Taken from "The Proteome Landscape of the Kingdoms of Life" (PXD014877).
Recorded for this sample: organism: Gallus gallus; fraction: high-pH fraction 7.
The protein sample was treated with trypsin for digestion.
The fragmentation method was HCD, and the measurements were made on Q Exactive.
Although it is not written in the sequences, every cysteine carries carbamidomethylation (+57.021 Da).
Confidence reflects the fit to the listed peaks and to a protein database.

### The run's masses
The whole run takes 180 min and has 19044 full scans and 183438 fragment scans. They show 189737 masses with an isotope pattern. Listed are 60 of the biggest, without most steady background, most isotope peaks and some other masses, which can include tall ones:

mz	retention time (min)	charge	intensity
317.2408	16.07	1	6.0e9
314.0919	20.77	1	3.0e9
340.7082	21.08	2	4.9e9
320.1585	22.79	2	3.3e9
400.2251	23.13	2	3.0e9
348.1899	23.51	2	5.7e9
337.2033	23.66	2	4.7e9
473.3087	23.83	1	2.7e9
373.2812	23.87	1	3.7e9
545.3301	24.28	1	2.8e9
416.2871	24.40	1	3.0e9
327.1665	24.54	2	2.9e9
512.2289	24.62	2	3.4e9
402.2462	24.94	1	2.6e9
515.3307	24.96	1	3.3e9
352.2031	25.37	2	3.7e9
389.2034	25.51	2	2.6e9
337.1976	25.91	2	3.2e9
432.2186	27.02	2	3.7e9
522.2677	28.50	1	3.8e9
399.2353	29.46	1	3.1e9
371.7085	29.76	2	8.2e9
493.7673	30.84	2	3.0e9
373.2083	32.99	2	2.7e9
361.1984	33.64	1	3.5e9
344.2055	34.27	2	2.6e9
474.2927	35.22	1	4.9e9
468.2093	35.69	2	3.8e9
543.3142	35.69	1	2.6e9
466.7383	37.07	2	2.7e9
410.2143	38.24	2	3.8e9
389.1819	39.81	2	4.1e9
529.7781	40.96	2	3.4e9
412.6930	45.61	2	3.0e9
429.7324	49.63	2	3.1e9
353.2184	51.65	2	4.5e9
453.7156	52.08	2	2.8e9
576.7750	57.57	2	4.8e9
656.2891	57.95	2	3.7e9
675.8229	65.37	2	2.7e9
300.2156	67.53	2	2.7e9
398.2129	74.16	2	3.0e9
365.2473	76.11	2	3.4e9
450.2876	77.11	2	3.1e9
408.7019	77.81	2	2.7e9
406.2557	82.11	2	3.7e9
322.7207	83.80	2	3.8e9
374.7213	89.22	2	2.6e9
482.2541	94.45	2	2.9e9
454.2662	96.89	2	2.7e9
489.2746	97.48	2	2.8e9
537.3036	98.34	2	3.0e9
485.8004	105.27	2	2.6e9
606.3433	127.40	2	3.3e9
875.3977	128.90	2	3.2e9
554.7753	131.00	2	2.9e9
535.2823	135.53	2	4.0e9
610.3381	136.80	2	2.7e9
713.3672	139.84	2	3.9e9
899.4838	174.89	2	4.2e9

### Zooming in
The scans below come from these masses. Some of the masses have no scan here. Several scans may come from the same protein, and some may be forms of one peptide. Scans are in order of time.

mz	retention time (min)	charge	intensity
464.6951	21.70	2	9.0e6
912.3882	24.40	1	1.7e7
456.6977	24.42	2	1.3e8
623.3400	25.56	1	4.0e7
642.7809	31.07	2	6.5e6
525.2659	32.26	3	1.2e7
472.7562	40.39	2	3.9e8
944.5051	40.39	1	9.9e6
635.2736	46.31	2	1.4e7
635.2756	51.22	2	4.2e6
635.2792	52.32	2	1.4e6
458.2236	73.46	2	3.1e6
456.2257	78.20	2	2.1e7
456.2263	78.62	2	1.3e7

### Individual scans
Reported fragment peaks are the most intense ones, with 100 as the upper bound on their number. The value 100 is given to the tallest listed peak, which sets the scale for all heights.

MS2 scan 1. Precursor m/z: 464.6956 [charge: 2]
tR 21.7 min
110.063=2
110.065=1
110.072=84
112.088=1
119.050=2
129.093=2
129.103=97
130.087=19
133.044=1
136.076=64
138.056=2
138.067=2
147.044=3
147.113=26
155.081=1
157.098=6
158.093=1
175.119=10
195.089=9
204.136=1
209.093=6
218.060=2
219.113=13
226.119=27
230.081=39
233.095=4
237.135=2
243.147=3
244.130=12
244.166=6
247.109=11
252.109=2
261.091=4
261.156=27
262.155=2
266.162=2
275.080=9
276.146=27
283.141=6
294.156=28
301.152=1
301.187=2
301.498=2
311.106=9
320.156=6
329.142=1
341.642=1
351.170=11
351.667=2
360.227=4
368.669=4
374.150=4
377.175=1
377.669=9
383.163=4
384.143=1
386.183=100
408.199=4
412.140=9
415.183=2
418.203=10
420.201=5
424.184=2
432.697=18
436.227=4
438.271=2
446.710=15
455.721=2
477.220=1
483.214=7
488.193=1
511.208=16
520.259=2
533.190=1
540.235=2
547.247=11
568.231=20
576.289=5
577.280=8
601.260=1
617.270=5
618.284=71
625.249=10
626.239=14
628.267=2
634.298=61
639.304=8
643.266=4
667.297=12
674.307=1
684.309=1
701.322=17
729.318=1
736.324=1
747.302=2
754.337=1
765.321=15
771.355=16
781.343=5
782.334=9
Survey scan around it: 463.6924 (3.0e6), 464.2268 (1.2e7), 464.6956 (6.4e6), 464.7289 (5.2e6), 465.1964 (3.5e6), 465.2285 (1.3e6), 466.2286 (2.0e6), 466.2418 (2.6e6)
Candidates, best first:
* YM(ox)AENER 0.98
Assigned peaks: 112.09 imm(R-NH3), 136.08 imm(Y), 158.09 y1-NH3, 175.12 y1, 247.11 b2-CH4SO, 311.11 b2, 383.16 y6^2+, 418.20 y3, 432.70 parent-CH4SO^2+, 547.25 y4, 601.26 y5-NH3, 618.28 y5, 701.32 y6-CH4SO, 765.32 y6

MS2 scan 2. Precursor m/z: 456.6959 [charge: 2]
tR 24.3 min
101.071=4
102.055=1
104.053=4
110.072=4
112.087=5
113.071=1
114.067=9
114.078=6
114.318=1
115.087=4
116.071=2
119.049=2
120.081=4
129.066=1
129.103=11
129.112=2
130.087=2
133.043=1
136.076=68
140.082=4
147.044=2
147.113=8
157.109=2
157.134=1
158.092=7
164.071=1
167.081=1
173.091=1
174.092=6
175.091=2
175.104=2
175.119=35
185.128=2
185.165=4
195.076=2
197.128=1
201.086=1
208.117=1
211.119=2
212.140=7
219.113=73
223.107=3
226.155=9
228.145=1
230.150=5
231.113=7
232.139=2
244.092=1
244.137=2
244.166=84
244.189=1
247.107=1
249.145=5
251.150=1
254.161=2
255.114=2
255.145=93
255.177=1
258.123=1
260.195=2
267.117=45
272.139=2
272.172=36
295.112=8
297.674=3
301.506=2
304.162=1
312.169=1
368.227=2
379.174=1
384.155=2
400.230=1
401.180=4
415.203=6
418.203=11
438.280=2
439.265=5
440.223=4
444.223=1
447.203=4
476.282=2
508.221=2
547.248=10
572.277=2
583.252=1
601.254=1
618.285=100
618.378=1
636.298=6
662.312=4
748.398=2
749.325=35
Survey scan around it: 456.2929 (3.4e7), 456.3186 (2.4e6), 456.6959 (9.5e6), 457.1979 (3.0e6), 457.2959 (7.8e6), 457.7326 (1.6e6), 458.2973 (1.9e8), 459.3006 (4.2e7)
Relative to scan 1, this peptide measures about 16.00 Da lighter. Recurring here: scan 1's y1, y3, y4 and y5. Shifted by that mass: that scan's b2 to 295.11, y6 to 749.33.
Candidates, best first:
* YMAENER 0.99
Assigned peaks: 102.06 imm(E), 104.05 imm(M), 112.09 imm(R-NH3), 129.11 imm(R), 136.08 imm(Y), 157.11 y1-H2O, 158.09 y1-NH3, 175.12 y1, 267.12 a2, 295.11 b2, 304.16 y2, 401.18 y3-NH3, 418.20 y3, 547.25 y4, 601.25 y5-NH3, 618.29 y5, 749.33 y6

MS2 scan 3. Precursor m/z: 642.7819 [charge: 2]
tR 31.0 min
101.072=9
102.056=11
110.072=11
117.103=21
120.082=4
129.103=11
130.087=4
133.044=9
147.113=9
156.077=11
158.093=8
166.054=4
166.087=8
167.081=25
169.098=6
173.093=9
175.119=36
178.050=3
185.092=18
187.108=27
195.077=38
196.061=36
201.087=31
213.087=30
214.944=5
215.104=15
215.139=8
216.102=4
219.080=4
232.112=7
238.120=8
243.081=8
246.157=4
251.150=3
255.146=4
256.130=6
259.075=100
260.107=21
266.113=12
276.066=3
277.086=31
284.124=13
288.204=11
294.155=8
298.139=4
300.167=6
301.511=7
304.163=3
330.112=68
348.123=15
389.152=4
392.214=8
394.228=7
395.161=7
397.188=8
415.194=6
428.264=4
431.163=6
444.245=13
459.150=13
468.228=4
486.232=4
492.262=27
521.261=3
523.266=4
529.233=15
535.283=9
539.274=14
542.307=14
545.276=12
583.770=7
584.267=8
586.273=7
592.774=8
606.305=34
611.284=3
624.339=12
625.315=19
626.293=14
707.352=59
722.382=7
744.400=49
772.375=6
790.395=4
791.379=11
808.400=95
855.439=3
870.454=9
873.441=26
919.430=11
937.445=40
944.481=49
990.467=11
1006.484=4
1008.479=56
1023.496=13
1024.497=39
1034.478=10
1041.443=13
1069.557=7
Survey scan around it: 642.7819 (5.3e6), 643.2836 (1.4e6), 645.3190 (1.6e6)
Candidates, best first:
* EM(ox)AETTNGM(ox)LR 0.99
Assigned peaks: 102.06 a1, 158.09 y1-NH3, 173.09 internal AE-CO, 175.12 y1, 201.09 internal AE, 213.09 b2-CH4SO, 219.08 internal M(ox)A, 259.08 b2-H2O, 277.09 b2, 284.12 b3-CH4SO, 288.20 y2, 330.11 b3-H2O, 348.12 b3, 428.26 y4-CH4SO, 492.26 y4, 542.31 y5-CH4SO, 606.31 y5, 707.35 y6, 744.40 y7-CH4SO, 790.40 y7-H2O, 791.38 y7-NH3, 808.40 y7, 873.44 y8-CH4SO, 919.43 y8-H2O, 937.45 y8, 944.48 y9-CH4SO, 990.47 y9-H2O, 1008.48 y9

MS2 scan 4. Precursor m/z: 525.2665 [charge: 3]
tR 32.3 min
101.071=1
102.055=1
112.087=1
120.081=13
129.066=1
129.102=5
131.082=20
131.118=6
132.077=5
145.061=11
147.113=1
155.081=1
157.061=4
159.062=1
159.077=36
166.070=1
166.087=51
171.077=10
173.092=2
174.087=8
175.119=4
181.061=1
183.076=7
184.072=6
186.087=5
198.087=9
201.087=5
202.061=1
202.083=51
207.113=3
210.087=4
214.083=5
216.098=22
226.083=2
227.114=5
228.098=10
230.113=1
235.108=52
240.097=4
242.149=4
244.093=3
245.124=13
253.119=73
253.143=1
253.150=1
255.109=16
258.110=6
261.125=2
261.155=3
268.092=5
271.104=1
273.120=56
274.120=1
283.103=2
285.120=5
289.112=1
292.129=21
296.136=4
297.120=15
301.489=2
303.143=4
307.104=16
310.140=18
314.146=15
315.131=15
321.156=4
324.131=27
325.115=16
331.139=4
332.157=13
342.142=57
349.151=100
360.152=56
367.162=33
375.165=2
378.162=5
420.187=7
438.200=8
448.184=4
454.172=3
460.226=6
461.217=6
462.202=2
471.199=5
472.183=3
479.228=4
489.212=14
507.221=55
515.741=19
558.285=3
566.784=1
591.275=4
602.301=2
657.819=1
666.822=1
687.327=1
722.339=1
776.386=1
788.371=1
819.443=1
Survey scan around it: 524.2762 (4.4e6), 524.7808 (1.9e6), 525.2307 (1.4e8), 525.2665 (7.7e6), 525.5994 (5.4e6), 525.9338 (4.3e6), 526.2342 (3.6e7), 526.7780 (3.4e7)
Candidates, best first: not identified

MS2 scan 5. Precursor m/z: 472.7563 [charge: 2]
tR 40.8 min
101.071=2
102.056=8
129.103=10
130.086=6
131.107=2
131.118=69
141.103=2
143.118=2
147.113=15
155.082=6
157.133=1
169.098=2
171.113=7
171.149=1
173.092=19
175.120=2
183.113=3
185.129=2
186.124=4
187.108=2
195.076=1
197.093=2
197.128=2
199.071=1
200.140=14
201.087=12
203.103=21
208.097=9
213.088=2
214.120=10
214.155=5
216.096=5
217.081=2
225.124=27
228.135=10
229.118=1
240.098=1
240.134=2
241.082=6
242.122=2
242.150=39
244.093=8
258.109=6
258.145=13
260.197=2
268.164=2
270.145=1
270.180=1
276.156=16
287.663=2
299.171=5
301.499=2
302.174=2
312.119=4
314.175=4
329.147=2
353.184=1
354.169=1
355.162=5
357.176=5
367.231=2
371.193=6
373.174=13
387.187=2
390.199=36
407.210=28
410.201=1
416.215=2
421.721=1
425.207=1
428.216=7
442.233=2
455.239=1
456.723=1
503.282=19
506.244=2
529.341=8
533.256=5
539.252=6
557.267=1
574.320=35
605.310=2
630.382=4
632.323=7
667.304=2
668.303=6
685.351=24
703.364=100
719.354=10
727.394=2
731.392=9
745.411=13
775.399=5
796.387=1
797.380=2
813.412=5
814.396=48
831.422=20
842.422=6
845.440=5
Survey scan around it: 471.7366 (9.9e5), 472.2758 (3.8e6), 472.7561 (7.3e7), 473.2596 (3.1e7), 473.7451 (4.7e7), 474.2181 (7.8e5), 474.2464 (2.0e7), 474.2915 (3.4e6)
Candidates, best first:
* LQEALNEK 0.95
Assigned peaks: 101.07 imm(Q), 102.06 imm(E), 129.10 y1-H2O, 130.09 y1-NH3, 147.11 y1, 157.13 internal AL-CO, 173.09 internal EA-CO, 185.13 internal AL, 200.14 internal LN-CO, 201.09 internal EA, 214.16 a2, 216.10 internal NE-CO, 225.12 b2-NH3, 228.14 internal LN, 240.10 internal QE-H2O, 242.15 b2, 244.09 internal NE, 258.11 internal QE, 258.15 y2-H2O, 276.16 y2, 287.66 y5^2+, 299.17 internal ALN, 329.15 internal QEA, 353.18 b3-H2O, 354.17 b3-NH3, 357.18 internal LNE, 371.19 b3, 373.17 y3-NH3, 390.20 y3, 407.21 y7-H2O^2+, 416.22 y7^2+, 425.21 b4-NH3, 428.22 internal EALN, 442.23 b4, 503.28 y4, 574.32 y5, 685.35 y6-H2O, 703.36 y6, 813.41 y7-H2O, 814.40 y7-NH3, 831.42 y7

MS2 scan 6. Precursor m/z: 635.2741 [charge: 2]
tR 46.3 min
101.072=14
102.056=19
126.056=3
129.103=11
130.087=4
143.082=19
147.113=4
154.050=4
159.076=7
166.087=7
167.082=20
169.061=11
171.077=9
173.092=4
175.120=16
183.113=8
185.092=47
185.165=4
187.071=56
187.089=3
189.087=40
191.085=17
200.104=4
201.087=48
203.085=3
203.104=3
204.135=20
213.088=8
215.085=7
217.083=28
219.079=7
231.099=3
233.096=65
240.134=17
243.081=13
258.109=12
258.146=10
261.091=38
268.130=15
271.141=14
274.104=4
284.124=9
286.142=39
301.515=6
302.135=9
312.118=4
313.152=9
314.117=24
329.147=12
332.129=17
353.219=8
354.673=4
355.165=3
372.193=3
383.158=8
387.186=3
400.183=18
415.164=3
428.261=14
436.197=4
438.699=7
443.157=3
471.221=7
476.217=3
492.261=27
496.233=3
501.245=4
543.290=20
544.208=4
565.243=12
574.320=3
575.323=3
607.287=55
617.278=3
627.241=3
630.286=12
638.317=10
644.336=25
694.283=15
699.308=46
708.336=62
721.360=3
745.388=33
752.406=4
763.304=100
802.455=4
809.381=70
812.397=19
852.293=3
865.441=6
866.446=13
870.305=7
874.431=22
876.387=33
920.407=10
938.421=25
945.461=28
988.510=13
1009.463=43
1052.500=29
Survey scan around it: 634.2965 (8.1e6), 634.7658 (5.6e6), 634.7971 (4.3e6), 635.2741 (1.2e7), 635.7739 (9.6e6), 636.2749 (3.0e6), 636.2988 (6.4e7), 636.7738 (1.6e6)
Candidates, best first:
* EMAETTN(deam)GM(ox)LR 0.99
Assigned peaks: 102.06 a1, 175.12 y1, 233.10 a2, 243.08 b2-H2O, 261.09 b2, 274.10 internal TN(deam)G, 284.12 internal AET-H2O, 302.14 internal AET, 314.12 b3-H2O, 332.13 b3, 354.67 y6^2+, 428.26 y4-CH4SO, 443.16 b4-H2O, 492.26 y4, 496.23 y9-H2O^2+, 543.29 y5-CH4SO, 544.21 b5-H2O, 607.29 y5, 644.34 y6-CH4SO, 708.34 y6, 745.39 y7-CH4SO, 809.38 y7, 874.43 y8-CH4SO, 920.41 y8-H2O, 938.42 y8, 945.46 y9-CH4SO, 1009.46 y9

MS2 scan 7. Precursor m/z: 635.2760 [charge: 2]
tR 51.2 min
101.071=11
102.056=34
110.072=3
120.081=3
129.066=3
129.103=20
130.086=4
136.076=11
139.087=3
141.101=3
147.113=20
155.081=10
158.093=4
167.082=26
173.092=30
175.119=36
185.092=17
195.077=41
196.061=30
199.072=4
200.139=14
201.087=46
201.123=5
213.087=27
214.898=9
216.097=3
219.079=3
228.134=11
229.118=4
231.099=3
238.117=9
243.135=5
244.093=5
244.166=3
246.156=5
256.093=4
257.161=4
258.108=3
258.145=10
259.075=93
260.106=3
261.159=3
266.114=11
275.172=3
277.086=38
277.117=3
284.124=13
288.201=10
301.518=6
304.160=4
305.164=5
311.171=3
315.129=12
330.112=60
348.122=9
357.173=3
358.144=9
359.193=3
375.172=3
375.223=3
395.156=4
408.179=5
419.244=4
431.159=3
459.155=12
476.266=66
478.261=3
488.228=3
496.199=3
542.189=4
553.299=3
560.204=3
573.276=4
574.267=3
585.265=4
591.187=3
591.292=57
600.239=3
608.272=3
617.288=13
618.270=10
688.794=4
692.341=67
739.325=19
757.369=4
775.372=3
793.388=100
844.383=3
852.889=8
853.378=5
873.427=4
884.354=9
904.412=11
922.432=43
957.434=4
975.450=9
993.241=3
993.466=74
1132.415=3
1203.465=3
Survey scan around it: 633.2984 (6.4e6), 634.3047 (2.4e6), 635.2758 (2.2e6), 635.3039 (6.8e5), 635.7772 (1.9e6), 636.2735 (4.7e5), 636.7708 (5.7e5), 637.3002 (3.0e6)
Against scan 3, this peptide measures about 15.01 Da lighter. Recurring here: scan 3's b2, b3, y1 and y2. Shifted by that mass: scan 3's y5 to 591.29, y6 to 692.34, y7 to 793.39, y8 to 922.43, y9 to 993.47.
Candidates, best first:
* EM(ox)AETTN(deam)GMLR 0.99
Assigned peaks: 102.06 a1, 158.09 y1-NH3, 173.09 internal AE-CO, 175.12 y1, 201.09 internal AE, 213.09 b2-CH4SO, 219.08 internal M(ox)A, 231.10 internal ET, 259.08 b2-H2O, 277.09 b2, 284.12 b3-CH4SO, 288.20 y2, 330.11 b3-H2O, 348.12 b3, 419.24 y3, 459.16 b4-H2O, 476.27 y4, 488.23 y9-H2O^2+, 560.20 b5-H2O, 574.27 y5-NH3, 591.29 y5, 692.34 y6, 775.37 y7-H2O, 793.39 y7, 904.41 y8-H2O, 922.43 y8, 975.45 y9-H2O, 993.47 y9

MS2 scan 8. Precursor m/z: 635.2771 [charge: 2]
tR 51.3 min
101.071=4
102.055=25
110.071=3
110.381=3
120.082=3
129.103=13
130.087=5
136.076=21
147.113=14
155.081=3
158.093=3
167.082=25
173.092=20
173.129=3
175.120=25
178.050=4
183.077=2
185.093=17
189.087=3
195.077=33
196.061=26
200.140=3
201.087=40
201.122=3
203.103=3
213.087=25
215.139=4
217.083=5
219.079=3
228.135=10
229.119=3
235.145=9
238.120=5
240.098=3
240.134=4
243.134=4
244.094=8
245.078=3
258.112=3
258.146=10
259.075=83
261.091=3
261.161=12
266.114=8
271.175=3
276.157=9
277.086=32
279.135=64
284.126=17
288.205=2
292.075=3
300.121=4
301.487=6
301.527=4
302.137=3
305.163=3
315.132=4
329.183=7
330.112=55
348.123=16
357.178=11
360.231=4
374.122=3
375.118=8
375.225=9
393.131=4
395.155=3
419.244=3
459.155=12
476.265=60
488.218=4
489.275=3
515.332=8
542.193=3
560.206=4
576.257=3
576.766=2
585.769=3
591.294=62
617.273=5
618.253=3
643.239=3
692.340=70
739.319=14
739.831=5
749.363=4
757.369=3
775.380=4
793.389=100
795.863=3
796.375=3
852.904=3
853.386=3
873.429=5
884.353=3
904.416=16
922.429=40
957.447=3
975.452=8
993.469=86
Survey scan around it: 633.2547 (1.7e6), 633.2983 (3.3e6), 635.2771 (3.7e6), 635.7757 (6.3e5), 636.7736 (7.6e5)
Same precursor as scan 7 and at about the same time. Shared peaks include scan 7's y2, y3, y4, y5, y6, y7, y8 and y9.
Candidates, best first:
* EM(ox)AETTN(deam)GMLR 0.99
Assigned peaks: 102.06 a1, 158.09 y1-NH3, 173.09 internal AE-CO, 175.12 y1, 183.08 internal AE-H2O, 185.09 internal TT-H2O, 189.09 internal TN(deam)-CO, 201.09 internal AE, 203.10 internal TT, 213.09 b2-CH4SO, 217.08 internal TN(deam), 219.08 internal M(ox)A, 259.08 b2-H2O, 271.18 y2-NH3, 277.09 b2, 284.13 b3-CH4SO, 288.21 y2, 302.14 internal AET, 330.11 b3-H2O, 348.12 b3, 419.24 y3, 459.16 b4-H2O, 476.27 y4, 560.21 b5-H2O, 591.29 y5, 692.34 y6, 775.38 y7-H2O, 793.39 y7, 904.42 y8-H2O, 922.43 y8, 975.45 y9-H2O, 993.47 y9

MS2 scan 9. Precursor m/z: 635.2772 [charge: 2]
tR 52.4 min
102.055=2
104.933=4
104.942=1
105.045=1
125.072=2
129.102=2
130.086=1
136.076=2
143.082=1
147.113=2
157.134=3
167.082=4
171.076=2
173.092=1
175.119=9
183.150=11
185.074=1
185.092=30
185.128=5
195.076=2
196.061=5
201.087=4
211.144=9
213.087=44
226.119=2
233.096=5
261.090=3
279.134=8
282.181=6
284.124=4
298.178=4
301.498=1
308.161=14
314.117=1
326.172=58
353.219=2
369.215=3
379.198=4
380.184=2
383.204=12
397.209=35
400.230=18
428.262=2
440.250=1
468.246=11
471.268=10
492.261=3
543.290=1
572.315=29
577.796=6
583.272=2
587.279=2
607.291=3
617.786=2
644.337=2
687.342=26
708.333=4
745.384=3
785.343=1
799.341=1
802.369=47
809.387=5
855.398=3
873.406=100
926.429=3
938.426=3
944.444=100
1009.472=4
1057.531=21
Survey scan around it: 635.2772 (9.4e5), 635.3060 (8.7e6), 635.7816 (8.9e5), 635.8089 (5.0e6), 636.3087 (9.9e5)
The same precursor as scan 6, but 6 min later. The peaks in common include that scan's b2, y1, y4, y5, y6, y7, y8 and y9.
Candidates, best first:
* EMAETTN(deam)GM(ox)LR 0.80
Assigned peaks: 102.06 a1, 175.12 y1, 233.10 a2, 261.09 b2, 314.12 b3-H2O, 428.26 y4-CH4SO, 492.26 y4, 543.29 y5-CH4SO, 607.29 y5, 644.34 y6-CH4SO, 708.33 y6, 745.38 y7-CH4SO, 809.39 y7, 938.43 y8, 1009.47 y9

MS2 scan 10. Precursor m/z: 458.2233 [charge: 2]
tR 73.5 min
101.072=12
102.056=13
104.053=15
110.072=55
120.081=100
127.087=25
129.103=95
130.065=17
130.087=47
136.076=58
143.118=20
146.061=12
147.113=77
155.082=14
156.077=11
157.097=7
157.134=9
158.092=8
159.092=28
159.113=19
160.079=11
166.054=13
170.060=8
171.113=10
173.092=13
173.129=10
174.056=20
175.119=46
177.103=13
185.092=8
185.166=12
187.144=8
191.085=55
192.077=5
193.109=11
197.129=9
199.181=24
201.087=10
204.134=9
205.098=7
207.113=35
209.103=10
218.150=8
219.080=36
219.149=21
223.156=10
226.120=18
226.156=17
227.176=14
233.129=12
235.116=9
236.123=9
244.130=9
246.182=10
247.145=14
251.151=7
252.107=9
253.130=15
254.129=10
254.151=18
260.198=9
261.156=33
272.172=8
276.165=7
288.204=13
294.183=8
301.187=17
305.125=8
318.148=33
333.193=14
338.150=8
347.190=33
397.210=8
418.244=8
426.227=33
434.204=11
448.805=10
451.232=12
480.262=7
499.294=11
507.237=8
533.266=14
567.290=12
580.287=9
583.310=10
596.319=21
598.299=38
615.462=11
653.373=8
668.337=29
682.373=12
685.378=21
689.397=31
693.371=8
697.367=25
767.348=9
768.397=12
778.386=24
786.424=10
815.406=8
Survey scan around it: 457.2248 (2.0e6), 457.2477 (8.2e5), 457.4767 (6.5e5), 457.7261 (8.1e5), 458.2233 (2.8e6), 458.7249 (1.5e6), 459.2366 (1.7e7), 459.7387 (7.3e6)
Candidates, best first:
* M(ox)AVFW(kyn)NK 0.90
Assigned peaks: 104.05 imm(M), 120.08 imm(F), 129.10 y1-H2O, 130.09 y1-NH3, 147.11 y1, 155.08 b2-CH4SO, 159.09 imm(W), 191.09 a2, 219.08 b2, 244.13 y2-NH3, 254.15 b3-CH4SO, 261.16 y2, 318.15 b3, 426.23 parent-CH4SO^2+, 434.20 y3-NH3, 451.23 y3, 580.29 y4-H2O, 598.30 y4, 697.37 y5, 768.40 y6

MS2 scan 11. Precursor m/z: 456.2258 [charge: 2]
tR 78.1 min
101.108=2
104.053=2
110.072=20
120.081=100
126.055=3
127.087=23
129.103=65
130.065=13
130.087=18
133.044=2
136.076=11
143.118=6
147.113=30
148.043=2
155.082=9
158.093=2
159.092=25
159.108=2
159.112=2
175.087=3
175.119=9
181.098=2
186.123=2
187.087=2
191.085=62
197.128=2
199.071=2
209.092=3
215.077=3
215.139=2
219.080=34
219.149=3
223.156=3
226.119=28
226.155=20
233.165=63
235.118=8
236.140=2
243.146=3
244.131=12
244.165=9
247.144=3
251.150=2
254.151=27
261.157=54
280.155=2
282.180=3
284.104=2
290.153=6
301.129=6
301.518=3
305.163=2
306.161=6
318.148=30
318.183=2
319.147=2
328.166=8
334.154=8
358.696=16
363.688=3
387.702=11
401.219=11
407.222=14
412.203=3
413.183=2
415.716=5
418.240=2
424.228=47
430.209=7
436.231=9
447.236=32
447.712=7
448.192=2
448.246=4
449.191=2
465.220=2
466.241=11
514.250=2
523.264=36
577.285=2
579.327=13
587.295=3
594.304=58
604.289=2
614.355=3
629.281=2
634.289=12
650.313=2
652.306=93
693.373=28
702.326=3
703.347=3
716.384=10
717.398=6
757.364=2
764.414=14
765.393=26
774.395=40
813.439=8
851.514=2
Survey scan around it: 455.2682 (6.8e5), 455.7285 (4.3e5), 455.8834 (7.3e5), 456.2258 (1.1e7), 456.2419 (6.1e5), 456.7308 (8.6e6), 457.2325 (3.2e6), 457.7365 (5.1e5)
Against scan 10, the neutral mass is about 4.00 Da lighter. The peaks in common include that scan's b2, b3, y1 and y2. Shifted by that mass: scan 10's y3 to 447.24, y4 to 594.30, y5 to 693.37, y6 to 764.41.
Candidates, best first:
* M(ox)AVFWNK 0.99
Assigned peaks: 101.11 imm(K), 104.05 imm(M), 120.08 imm(F), 129.10 y1-H2O, 130.09 y1-NH3, 147.11 y1, 155.08 b2-CH4SO, 159.09 imm(W), 191.09 a2, 219.08 b2, 243.15 y2-H2O, 244.13 y2-NH3, 254.15 b3-CH4SO, 261.16 y2, 290.15 a3, 318.15 b3, 318.18 internal AVF, 401.22 b4-CH4SO, 424.23 parent-CH4SO^2+, 430.21 y3-NH3, 447.24 y3, 447.71 parent-NH3^2+, 465.22 b4, 587.30 b5-CH4SO, 594.30 y4, 693.37 y5, 764.41 y6

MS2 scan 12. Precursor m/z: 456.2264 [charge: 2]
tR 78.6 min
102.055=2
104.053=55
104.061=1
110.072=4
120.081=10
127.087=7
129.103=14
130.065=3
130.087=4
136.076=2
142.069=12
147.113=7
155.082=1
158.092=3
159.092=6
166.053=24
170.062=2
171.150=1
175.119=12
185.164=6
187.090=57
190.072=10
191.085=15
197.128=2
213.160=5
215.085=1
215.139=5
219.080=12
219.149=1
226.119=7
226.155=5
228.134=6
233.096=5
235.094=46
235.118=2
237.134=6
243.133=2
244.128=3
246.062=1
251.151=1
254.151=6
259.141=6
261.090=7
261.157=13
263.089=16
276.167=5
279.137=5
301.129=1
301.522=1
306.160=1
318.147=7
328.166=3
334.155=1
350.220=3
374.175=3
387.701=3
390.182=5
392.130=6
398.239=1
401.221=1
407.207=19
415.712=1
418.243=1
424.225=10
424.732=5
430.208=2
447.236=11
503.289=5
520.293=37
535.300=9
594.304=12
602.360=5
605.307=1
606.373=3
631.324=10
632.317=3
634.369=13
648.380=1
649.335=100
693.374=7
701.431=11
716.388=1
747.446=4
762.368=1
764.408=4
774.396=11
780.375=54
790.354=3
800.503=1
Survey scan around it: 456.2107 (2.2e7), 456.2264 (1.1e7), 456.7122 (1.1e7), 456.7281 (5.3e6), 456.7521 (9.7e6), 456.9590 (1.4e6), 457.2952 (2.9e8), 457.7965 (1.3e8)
The same precursor as scan 11. Shared peaks include scan 11's b2, b3, y1, y2, y3, y4, y5 and y6.
Candidates, best first:
* M(ox)AVFWNK 0.99
Assigned peaks: 104.05 imm(M), 120.08 imm(F), 129.10 y1-H2O, 130.09 y1-NH3, 147.11 y1, 155.08 b2-CH4SO, 159.09 imm(W), 191.09 a2, 219.08 b2, 244.13 y2-NH3, 254.15 b3-CH4SO, 261.16 y2, 318.15 b3, 401.22 b4-CH4SO, 424.23 parent-CH4SO^2+, 430.21 y3-NH3, 447.24 y3, 594.30 y4, 693.37 y5, 764.41 y6

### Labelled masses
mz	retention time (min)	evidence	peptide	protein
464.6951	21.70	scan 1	YM(ox)AENER	BCAP29
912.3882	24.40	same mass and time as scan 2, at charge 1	YMAENER	BCAP29
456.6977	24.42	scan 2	YMAENER	BCAP29
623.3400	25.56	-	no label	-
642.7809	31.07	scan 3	EM(ox)AETTNGM(ox)LR	BCAP29
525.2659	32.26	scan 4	no label	-
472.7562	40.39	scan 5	LQEALNEK	BCAP29
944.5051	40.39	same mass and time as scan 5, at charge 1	LQEALNEK	BCAP29
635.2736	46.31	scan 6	EMAETTN(deam)GM(ox)LR	BCAP29
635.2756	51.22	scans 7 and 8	EM(ox)AETTN(deam)GMLR	BCAP29
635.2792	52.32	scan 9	EMAETTN(deam)GM(ox)LR (uncertain)	BCAP29, if the peptide is right
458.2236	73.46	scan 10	M(ox)AVFW(kyn)NK	BCAP29
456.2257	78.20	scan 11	M(ox)AVFWNK	BCAP29
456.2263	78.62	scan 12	M(ox)AVFWNK	BCAP29

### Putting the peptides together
- Scans 1, 2, 3, 5, 6, 7, 8, 10, 11 and 12: 4 peptides of Endoplasmic reticulum transmembrane protein (BCAP29, E1C310). These scans cover residues 44-50, 151-165 and 172-182 of its 243 residues. Scan 9 may belong here too.